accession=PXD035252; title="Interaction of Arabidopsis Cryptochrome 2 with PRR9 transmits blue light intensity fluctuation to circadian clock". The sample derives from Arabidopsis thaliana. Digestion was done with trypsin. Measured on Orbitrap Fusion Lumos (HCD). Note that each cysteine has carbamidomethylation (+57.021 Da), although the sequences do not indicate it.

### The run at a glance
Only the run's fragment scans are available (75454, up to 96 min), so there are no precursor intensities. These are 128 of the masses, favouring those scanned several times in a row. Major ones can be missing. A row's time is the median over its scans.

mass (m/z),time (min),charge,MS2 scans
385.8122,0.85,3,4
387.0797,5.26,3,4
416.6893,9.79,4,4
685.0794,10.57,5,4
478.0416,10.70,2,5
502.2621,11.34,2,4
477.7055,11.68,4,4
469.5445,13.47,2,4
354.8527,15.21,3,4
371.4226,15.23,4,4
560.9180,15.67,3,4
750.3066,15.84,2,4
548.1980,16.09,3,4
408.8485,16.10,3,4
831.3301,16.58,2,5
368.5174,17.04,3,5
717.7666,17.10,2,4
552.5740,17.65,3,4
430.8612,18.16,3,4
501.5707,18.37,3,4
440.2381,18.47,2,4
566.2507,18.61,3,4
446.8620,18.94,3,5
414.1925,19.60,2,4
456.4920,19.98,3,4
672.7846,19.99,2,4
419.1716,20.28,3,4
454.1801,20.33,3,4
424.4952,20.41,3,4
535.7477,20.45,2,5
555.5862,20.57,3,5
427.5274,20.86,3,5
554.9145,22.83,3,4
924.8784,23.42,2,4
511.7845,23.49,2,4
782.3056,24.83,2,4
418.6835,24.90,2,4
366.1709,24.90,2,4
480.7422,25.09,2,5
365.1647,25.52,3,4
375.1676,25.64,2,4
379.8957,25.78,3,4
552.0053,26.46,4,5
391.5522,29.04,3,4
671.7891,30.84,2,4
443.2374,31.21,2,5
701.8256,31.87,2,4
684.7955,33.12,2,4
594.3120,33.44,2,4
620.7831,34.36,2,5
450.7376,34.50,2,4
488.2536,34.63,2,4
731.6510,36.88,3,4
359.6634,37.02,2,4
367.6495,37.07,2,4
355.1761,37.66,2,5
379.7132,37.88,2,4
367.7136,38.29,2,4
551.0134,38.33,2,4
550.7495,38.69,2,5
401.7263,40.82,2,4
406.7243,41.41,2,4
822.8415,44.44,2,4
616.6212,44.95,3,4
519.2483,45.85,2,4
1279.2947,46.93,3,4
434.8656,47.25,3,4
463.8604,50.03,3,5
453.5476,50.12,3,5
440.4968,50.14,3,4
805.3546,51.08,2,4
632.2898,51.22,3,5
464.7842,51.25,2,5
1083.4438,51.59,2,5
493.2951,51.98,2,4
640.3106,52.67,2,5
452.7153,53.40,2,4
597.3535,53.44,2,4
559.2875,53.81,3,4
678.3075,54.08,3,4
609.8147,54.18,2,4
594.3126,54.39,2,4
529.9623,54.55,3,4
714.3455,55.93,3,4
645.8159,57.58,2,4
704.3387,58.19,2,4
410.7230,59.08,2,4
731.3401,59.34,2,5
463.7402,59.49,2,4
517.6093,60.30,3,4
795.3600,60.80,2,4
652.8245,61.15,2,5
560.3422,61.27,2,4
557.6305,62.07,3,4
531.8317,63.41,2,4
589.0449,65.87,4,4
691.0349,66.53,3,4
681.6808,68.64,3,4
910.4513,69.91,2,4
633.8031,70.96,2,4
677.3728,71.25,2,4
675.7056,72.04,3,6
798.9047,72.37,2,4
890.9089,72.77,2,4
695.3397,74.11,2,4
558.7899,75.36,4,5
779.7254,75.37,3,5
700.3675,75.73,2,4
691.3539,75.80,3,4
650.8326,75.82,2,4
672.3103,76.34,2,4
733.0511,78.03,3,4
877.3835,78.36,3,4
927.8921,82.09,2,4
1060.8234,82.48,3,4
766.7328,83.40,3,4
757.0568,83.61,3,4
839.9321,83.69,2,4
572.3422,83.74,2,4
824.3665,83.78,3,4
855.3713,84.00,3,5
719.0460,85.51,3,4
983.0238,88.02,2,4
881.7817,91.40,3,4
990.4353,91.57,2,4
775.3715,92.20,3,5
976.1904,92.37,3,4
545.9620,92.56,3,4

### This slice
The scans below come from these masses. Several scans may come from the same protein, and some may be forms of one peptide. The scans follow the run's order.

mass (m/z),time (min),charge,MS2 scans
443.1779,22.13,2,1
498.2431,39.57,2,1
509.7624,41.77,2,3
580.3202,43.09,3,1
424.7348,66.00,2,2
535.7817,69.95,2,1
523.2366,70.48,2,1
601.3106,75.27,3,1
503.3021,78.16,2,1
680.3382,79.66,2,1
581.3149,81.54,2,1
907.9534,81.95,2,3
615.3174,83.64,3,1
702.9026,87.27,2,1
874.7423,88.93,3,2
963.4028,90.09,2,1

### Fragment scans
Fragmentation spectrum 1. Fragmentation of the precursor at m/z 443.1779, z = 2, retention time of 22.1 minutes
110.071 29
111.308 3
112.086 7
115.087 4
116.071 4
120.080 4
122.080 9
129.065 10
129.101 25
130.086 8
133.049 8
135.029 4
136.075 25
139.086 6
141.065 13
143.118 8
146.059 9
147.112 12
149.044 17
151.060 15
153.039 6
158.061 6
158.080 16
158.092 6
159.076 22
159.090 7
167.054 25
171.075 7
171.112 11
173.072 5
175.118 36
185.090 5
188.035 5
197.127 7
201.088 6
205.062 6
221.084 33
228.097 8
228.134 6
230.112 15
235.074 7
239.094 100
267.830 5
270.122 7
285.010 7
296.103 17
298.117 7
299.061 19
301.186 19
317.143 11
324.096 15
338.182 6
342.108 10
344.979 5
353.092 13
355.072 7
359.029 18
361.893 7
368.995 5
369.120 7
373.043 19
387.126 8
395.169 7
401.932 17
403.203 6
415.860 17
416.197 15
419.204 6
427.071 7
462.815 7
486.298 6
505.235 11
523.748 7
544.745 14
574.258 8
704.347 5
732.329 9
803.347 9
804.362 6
Candidate sequences: unknown

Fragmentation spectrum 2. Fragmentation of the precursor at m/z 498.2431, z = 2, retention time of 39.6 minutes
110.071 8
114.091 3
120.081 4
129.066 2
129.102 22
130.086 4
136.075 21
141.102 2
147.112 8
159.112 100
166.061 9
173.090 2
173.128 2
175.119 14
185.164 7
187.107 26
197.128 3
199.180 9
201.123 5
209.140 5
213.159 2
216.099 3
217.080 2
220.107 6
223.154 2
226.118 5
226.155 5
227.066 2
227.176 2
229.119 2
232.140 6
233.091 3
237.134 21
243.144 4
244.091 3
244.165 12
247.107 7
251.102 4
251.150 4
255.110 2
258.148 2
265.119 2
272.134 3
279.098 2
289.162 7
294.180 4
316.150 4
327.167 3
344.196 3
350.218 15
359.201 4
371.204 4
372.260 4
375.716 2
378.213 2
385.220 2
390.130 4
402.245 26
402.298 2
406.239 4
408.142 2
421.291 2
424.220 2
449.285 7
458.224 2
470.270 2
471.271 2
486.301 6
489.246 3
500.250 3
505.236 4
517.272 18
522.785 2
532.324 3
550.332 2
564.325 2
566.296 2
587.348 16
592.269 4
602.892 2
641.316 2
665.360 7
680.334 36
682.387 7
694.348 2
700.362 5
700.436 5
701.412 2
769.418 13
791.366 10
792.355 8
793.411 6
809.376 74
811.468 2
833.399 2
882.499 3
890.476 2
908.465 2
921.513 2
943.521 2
Candidate sequences:
#1 SVEYDLNR (firm, 99%)
Protein: Serine/threonine-protein kinase STN8, chloroplastic (STN8, Q9LZV4)
Peak identities: 136.075 imm(Y), 159.112 a2, 175.119 y1, 187.107 b2, 201.123 int. VE-CO, 229.119 int. VE, 251.102 int. YD-CO, 272.134 y2-NH3, 279.098 int. YD, 289.162 y2, 316.150 b3, 385.220 y3-NH3, 390.130 int. EYD-H2O, 402.245 y3, 408.142 int. EYD, 500.250 y4-NH3, 517.272 y4, 680.334 y5, 791.366 y6-H2O, 792.355 y6-NH3, 809.376 y6
Probably mixed in: VHLVTDQLTNKPK [z=3] - 147.112 y1, 237.134 b2, 244.165 y2, 350.218 b3, 372.260 y3, 449.285 b4, 486.301 y4, 550.332 b5, 587.348 y5, 665.360 b6, 700.436 y6, 943.521 y8

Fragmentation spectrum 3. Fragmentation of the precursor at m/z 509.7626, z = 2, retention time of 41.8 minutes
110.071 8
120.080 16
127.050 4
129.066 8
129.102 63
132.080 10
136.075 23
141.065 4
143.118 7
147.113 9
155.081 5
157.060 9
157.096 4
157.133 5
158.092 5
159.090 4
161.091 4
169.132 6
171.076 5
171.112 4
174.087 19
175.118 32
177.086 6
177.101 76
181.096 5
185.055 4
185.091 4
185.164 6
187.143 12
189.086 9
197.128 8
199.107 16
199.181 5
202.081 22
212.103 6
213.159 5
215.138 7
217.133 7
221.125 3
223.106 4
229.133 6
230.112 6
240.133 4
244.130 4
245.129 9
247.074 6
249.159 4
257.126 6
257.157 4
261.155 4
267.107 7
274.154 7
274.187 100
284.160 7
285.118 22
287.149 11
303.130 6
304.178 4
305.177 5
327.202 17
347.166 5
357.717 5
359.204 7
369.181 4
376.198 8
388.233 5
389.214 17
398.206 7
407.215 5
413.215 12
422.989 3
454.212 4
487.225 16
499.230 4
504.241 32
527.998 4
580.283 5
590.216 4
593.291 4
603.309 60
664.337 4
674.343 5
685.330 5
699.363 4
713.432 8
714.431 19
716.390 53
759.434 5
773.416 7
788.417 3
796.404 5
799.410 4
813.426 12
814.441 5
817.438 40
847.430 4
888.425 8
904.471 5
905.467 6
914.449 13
Candidate sequences:
#1 NSTLVDDVR (firm, 99%)
Protein: Serine/threonine-protein kinase STN8, chloroplastic (STN8, Q9LZV4)
Peak identities: 158.092 y1-NH3, 174.087 a2, 175.118 y1, 185.055 b2-NH3, 202.081 b2, 257.157 y2-NH3, 274.187 y2, 285.118 b3-H2O, 303.130 b3, 389.214 y3, 398.206 b4-H2O, 504.241 y4, 603.309 y5, 699.363 y6-NH3, 716.390 y6, 817.438 y7, 904.471 y8

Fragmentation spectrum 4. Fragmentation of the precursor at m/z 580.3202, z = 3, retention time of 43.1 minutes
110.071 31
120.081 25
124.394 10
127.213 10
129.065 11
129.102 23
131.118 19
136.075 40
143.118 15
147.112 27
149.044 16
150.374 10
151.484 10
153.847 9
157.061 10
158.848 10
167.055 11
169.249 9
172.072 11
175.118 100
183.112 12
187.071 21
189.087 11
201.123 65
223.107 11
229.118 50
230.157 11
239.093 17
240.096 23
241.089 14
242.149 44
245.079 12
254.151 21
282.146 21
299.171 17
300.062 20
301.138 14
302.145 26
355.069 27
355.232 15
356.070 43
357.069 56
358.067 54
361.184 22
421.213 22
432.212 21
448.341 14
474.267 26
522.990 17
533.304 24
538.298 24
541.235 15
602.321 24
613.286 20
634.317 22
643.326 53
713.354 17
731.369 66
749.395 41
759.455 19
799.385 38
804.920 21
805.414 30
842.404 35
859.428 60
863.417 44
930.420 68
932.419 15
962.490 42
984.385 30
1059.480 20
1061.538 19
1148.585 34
Candidate sequences:
#1 IQLVHSVVNSEETKR (firm, 99%)
Protein: AT-rich interactive domain-containing protein 4 (ARID4, Q6NQ79)
Peak identities: 110.071 imm(H), 175.118 y1, 242.149 b2, 355.232 b3, 432.212 y7^2, 533.304 y4, 634.317 y11-H2O^2, 643.326 y11^2, 731.369 y6-H2O, 749.395 y13^2, 759.455 b7-H2O, 804.920 y14-NH3^2, 863.417 y7, 962.490 y8, 1148.585 y10

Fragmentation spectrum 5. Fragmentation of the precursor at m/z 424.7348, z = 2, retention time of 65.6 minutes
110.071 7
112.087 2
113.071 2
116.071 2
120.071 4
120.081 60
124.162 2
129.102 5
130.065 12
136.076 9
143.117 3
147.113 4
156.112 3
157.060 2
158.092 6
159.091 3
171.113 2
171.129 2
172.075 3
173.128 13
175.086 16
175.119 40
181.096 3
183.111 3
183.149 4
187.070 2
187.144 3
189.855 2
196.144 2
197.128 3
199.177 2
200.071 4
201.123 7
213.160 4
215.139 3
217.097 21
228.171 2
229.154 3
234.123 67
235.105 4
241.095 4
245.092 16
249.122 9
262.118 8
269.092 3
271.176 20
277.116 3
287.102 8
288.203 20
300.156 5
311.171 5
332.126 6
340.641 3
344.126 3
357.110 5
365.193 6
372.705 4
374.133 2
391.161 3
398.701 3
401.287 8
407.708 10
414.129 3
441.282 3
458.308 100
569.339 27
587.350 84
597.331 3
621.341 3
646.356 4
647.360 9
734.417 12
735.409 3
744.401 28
Candidate sequences:
#1 NFEGILR (firm, 99%)
Protein: Eukaryotic translation initiation factor 2 subunit beta (EIF2B, Q41969)
Peak identities: 112.087 imm(R-NH3), 120.081 imm(F), 143.117 int. GI-CO, 158.092 y1-NH3, 171.113 int. GI, 175.119 y1, 187.070 int. EG, 234.123 a2, 245.092 b2-NH3, 249.122 int. FE-CO, 262.118 b2, 271.176 y2-NH3, 277.116 int. FE, 288.203 y2, 300.156 int. EGI, 374.133 b3-NH3, 391.161 b3, 401.287 y3, 441.282 y4-NH3, 458.308 y4, 569.339 y5-H2O, 587.350 y5, 734.417 y6

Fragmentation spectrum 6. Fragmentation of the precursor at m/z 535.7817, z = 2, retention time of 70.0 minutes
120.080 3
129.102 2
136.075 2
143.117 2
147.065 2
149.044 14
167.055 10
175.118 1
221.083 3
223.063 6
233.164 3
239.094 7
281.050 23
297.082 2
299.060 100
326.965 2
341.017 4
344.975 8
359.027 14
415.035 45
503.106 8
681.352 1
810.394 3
Candidate sequences:
#1 FLETLEYR (good, 90%)
Protein: Trihelix transcription factor GT-2 (GT-2, Q39117)
Peak identities: 120.080 imm(F), 136.075 imm(Y), 175.118 y1, 233.164 a2, 681.352 y5, 810.394 y6

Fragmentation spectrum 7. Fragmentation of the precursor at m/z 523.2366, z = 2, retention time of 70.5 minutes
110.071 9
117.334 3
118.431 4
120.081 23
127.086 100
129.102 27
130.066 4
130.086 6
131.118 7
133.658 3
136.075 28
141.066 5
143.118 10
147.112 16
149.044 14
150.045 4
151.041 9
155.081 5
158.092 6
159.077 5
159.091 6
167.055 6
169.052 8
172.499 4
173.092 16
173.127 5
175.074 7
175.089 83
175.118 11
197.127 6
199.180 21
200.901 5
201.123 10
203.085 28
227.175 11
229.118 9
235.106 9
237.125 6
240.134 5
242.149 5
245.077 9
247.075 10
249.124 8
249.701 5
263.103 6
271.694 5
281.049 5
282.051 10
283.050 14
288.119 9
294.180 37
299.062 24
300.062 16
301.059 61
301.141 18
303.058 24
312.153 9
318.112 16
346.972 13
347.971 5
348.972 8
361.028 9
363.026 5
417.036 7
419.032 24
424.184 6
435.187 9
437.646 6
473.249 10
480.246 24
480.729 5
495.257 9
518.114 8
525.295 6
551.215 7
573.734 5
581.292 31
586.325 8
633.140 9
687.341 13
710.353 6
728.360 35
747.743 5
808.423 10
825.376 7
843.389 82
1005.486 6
Candidate sequences:
#1 AMDFTGEFK (firm, 99%)
Protein: Serine/threonine-protein kinase STN8, chloroplastic (STN8, Q9LZV4)
Peak identities: 120.081 imm(F), 129.102 y1-H2O, 130.086 y1-NH3, 147.112 y1, 175.089 a2, 203.085 b2, 288.119 int. TGE, 294.180 y2, 318.112 b3, 435.187 int. FTGE, 480.246 y4, 581.292 y5, 710.353 y6-H2O, 728.360 y6, 825.376 y7-H2O, 843.389 y7

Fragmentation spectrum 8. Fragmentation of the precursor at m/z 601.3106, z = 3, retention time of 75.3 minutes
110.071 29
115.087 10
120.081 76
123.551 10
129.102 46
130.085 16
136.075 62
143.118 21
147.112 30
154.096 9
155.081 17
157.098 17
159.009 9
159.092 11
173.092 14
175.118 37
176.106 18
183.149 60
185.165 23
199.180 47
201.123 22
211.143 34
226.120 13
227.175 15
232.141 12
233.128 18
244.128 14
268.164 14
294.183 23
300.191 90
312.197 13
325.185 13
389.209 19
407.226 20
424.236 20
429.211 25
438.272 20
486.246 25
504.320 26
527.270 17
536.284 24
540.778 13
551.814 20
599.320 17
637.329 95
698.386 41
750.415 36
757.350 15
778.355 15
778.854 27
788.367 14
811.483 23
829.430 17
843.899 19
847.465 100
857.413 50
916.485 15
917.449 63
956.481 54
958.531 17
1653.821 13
Candidate sequences: no reliable match

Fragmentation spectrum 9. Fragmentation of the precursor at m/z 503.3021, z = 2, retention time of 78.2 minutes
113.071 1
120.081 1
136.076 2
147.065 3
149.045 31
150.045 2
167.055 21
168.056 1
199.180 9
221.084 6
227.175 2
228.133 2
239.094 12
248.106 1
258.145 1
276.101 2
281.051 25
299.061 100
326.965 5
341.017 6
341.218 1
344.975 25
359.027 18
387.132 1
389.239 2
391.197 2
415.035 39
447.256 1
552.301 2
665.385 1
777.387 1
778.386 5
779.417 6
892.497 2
Candidate sequences:
#1 LLNLYLEK (good, 90%)
Protein: hypothetical protein (AT9943_LOCUS19349, A0A7G2F8C9)
Peak identities: 136.076 imm(Y), 199.180 a2, 227.175 b2, 258.145 y2-H2O, 341.218 b3, 389.239 y3, 552.301 y4, 665.385 y5

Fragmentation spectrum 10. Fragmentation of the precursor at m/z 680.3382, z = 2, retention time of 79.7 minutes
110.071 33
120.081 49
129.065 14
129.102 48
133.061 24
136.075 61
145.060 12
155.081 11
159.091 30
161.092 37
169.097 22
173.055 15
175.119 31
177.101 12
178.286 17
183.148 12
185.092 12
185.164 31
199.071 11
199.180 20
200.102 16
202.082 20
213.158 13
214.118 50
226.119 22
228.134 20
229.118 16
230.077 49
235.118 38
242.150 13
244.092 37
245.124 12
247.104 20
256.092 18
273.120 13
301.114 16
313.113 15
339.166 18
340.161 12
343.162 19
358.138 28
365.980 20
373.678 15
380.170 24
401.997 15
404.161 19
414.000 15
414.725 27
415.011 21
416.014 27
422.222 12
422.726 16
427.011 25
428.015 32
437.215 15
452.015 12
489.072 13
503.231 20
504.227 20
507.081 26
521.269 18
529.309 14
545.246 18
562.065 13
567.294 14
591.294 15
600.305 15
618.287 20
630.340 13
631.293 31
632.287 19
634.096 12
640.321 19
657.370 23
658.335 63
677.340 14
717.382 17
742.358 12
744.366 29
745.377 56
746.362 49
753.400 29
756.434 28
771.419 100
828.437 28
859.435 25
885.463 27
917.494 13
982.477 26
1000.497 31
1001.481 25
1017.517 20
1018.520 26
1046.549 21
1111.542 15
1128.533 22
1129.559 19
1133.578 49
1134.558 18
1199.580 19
Candidate sequences:
#1 HPYFLLGGDQAAA (firm, 99%)
Protein: Serine/threonine-protein kinase STN8, chloroplastic (STN8, Q9LZV4)
Peak identities: 110.071 imm(H), 120.081 imm(F), 136.075 imm(Y), 161.092 y2, 214.118 y3-H2O, 228.134 int. LGG, 230.077 int. GGD, 235.118 b2, 301.114 int. GDQ, 343.162 y4-NH3, 358.138 int. GGDQ, 380.170 b3-H2O, 414.725 b7^2, 545.246 b4, 591.294 b11-H2O^2, 600.305 b11^2, 630.340 a5, 640.321 b5-H2O, 658.335 b5, 753.400 b6-H2O, 771.419 b6, 828.437 b7, 885.463 b8, 982.477 b9-H2O, 1000.497 b9, 1128.533 b10, 1199.580 b11

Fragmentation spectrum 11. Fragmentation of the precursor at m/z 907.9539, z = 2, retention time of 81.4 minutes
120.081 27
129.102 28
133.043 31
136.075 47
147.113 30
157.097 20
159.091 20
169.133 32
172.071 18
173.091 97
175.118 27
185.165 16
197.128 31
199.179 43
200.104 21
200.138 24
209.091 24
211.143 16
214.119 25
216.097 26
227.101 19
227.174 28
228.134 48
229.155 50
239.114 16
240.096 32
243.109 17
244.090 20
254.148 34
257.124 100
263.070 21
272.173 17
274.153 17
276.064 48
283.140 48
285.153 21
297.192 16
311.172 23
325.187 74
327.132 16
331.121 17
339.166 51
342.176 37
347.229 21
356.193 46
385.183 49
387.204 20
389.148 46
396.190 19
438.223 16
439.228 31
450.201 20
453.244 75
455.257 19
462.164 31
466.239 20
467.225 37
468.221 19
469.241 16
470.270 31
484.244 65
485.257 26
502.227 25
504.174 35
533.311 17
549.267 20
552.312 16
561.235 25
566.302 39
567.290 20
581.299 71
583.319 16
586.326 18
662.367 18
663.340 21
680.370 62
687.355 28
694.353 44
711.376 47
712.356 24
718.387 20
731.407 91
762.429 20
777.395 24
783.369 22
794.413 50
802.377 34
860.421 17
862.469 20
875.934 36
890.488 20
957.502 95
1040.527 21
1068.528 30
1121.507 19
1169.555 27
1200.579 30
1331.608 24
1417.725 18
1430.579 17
Candidate sequences:
#1 LLCDLDQPEPTWTVK (firm, 99%)
Protein: Mediator of RNA polymerase II transcription subunit 18 (MED18, Q9SJZ6)
Peak identities: 129.102 y1-H2O, 133.043 imm(C(cam)), 147.113 y1, 159.091 imm(W), 199.179 a2, 227.174 b2, 229.155 y2-NH3, 347.229 y3, 387.204 b3, 502.227 b4, 533.311 y4, 731.407 y6, 957.502 y8, 1068.528 y9-NH3, 1200.579 y10

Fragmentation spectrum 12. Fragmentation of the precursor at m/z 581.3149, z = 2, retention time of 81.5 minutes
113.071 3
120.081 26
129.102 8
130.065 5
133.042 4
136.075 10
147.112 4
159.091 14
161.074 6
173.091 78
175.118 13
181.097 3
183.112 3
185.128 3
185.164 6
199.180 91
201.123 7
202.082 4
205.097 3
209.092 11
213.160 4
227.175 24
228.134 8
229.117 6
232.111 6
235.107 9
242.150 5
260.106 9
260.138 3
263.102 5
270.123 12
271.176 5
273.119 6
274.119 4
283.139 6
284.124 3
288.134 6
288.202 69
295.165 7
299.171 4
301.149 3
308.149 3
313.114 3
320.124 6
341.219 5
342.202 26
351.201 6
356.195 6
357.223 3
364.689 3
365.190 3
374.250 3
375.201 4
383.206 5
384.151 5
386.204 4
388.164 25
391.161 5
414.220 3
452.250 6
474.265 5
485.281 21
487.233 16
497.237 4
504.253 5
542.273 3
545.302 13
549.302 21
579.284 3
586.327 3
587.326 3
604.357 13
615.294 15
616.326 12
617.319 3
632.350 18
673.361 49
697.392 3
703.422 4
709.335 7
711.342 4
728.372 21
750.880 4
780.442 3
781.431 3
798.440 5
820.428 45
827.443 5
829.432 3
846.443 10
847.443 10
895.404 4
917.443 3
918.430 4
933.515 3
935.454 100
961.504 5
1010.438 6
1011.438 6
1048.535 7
Candidate sequences:
#1 LIDFGAAADLR (firm, 99%)
Protein: Serine/threonine-protein kinase STN8, chloroplastic (STN8, Q9LZV4)
Peak identities: 120.081 imm(F), 175.118 y1, 199.180 a2, 201.123 int. ID-CO, 205.097 int. FG, 227.175 b2, 229.117 int. ID, 235.107 int. DF-CO, 263.102 int. DF, 271.176 y2-NH3, 288.202 y2, 320.124 int. DFG, 342.202 b3, 386.204 y3-NH3, 391.161 int. DFGA, 474.265 y4, 545.302 y5, 673.361 y7, 820.428 y8, 917.443 y9-H2O, 918.430 y9-NH3, 935.454 y9, 1048.535 y10

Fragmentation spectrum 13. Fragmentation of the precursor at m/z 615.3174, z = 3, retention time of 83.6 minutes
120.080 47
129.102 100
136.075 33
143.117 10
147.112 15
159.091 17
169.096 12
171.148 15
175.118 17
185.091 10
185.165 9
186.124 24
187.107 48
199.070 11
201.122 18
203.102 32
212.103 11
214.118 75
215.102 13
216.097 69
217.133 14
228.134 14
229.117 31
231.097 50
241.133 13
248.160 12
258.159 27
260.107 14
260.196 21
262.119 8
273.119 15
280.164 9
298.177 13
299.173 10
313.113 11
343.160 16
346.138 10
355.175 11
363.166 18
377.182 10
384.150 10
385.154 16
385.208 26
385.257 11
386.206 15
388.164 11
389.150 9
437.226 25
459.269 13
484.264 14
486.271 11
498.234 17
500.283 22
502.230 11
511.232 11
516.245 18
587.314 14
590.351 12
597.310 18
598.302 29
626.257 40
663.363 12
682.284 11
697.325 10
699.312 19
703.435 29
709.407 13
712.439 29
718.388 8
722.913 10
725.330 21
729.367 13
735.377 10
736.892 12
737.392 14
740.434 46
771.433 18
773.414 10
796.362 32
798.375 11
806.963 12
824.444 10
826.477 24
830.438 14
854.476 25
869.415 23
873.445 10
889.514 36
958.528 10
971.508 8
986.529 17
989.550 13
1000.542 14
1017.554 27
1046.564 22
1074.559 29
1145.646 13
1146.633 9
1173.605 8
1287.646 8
Candidate sequences:
#1 WVSAINTTFDHIGGGLR (good, 90%)
Protein: hypothetical protein (AT9943_LOCUS19349, A0A7G2F8C9)
Peak identities: 120.080 imm(F), 159.091 imm(W), 175.118 y1, 258.159 a2, 355.175 b3-H2O, 459.269 y5, 587.314 y11^2, 709.407 y7, 824.444 y8, 873.445 b8, 971.508 y9, 1173.605 y11, 1287.646 y12

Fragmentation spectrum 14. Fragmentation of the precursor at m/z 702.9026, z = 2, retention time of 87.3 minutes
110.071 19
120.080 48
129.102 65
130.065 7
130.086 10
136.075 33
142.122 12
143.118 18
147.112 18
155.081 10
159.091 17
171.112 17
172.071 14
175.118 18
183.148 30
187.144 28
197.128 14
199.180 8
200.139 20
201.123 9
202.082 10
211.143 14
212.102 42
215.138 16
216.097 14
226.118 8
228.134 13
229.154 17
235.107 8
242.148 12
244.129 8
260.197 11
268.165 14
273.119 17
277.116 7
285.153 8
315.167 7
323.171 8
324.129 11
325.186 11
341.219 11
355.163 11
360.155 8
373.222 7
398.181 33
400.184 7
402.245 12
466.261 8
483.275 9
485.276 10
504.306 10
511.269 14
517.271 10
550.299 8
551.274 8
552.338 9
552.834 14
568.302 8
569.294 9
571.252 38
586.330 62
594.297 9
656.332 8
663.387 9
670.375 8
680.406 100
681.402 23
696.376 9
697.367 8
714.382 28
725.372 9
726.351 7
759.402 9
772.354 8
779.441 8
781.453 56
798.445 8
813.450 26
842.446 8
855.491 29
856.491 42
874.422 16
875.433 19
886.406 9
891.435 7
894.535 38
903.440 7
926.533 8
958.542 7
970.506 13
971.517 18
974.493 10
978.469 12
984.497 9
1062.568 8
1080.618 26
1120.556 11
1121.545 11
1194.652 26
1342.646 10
Candidate sequences:
#1 IPNWLTPPLPTR (firm, 99%)
Protein: AT-rich interactive domain-containing protein 4 (ARID4, Q6NQ79)
Peak identities: 159.091 imm(W), 175.118 y1, 183.148 a2, 211.143 b2, 325.186 b3, 373.222 y3, 398.181 int. PNW, 511.269 b4, 680.406 y6, 781.453 y7, 894.535 y8, 1080.618 y9, 1194.652 y10

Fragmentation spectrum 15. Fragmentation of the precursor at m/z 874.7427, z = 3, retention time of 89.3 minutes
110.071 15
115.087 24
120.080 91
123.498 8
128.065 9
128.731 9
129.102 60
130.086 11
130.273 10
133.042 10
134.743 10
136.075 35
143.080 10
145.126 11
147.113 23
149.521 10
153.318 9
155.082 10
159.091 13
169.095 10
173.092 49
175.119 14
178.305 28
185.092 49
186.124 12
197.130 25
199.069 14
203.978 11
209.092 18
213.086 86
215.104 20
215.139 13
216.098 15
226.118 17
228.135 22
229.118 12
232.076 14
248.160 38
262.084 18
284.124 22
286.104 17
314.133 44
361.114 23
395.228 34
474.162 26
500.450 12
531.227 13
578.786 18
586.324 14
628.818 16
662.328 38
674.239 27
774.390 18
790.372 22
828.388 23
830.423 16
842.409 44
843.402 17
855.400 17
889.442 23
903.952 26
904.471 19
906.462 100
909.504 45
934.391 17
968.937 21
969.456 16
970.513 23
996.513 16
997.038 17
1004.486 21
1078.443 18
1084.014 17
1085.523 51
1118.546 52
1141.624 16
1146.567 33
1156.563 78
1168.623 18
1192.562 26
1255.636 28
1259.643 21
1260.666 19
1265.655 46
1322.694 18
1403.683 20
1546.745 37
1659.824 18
Candidate sequences:
#1 AAPDTCAEFLGSFVADKTNTMFTK (firm, 99%)
Protein: Serine/threonine-protein kinase STN8, chloroplastic (STN8, Q9LZV4)
Peak identities: 115.087 a2, 120.080 imm(F), 129.102 y1-H2O, 130.086 y1-NH3, 133.042 imm(C(cam)), 143.080 b2, 147.113 y1, 248.160 y2, 284.124 int. APD, 314.133 int. PDT, 361.114 int. CAE, 395.228 y3, 474.162 int. PDTC, 578.786 y10^2, 674.239 int. PDTCAE, 830.423 y15^2, 842.409 y7, 903.952 y16^2, 970.513 y8, 1084.014 y19^2, 1085.523 y9, 1156.563 y10, 1255.636 y11, 1546.745 y14, 1659.824 y15

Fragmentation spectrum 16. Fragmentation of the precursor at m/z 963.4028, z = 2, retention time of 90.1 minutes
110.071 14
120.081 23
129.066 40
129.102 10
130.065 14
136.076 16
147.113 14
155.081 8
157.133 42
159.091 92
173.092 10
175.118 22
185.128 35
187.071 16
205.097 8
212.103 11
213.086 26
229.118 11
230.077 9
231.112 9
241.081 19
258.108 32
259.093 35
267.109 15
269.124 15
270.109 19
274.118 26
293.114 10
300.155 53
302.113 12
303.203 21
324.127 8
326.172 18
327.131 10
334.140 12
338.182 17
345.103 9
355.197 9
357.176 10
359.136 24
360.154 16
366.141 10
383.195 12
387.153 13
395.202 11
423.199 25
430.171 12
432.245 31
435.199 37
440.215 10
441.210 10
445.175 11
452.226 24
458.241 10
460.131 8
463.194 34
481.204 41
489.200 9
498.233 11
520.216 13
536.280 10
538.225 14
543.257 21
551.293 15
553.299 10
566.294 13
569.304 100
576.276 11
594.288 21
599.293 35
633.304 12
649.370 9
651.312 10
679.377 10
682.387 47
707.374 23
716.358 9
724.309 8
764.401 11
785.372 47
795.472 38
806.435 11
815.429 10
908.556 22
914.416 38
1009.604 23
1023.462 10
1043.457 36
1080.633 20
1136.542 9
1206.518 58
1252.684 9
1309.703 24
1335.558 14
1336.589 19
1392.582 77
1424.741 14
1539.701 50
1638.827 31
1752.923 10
Candidate sequences:
#1 GAEEFGEYEEWFNYR (firm, 99%)
Protein: Serine/threonine-protein kinase STN8, chloroplastic (STN8, Q9LZV4)
Peak identities: 120.081 imm(F), 129.066 b2, 136.076 imm(Y), 159.091 imm(W), 175.118 y1, 258.108 b3, 334.140 int. EFG, 338.182 y2, 387.153 b4, 435.199 y3-NH3, 445.175 int. EEW, 452.226 y3, 463.194 int. EWF, 599.293 y4, 785.372 y5, 914.416 y6, 1043.457 y7, 1206.518 y8, 1335.558 y9, 1392.582 y10
Probably mixed in: ALDWGPGGGPDLIVDDGGDATLLIHEGVK [z=3] - 147.113 y1, 185.128 b2, 300.155 b3, 303.203 y3, 432.245 y4, 543.257 b5, 569.304 y5, 682.387 y6, 795.472 y7, 908.556 y8, 1009.604 y9, 1080.633 y10, 1136.542 b12, 1252.684 y12, 1309.703 y13, 1424.741 y14, 1638.827 y16

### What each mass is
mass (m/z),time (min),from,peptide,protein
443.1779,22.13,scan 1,unlabelled,-
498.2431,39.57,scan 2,SVEYDLNR,STN8
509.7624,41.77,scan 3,NSTLVDDVR,STN8
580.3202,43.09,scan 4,IQLVHSVVNSEETKR,ARID4
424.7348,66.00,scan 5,NFEGILR,EIF2B
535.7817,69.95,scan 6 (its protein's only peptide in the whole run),FLETLEYR,GT-2 (rests on one peptide)
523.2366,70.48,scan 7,AMDFTGEFK,STN8
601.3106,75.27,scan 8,unlabelled,-
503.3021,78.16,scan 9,LLNLYLEK,hypothetical protein (A0A7G2F8C9)
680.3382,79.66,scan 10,HPYFLLGGDQAAA,STN8
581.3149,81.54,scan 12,LIDFGAAADLR,STN8
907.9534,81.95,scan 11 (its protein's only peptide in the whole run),LLCDLDQPEPTWTVK,MED18 (rests on one peptide)
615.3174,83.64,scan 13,WVSAINTTFDHIGGGLR,hypothetical protein (A0A7G2F8C9)
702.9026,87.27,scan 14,IPNWLTPPLPTR,ARID4
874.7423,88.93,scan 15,AAPDTCAEFLGSFVADKTNTMFTK,STN8
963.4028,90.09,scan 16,GAEEFGEYEEWFNYR,STN8

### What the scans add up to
- Scans 2, 3, 7, 10, 12, 15 and 16: 7 peptides of Serine/threonine-protein kinase STN8, chloroplastic (STN8, Q9LZV4). These scans cover residues 156-164, 172-180, 194-208, 212-235, 324-334, 419-426 and 474-486 of its 495 residues.
- Scans 4 and 14: 2 peptides of AT-rich interactive domain-containing protein 4 (ARID4, Q6NQ79). These scans cover residues 344-358 and 447-458 of its 747 residues.
- Scans 9 and 13: 2 peptides of hypothetical protein (AT9943_LOCUS19349, A0A7G2F8C9). These scans cover residues 277-293 and 545-552 of its 652 residues.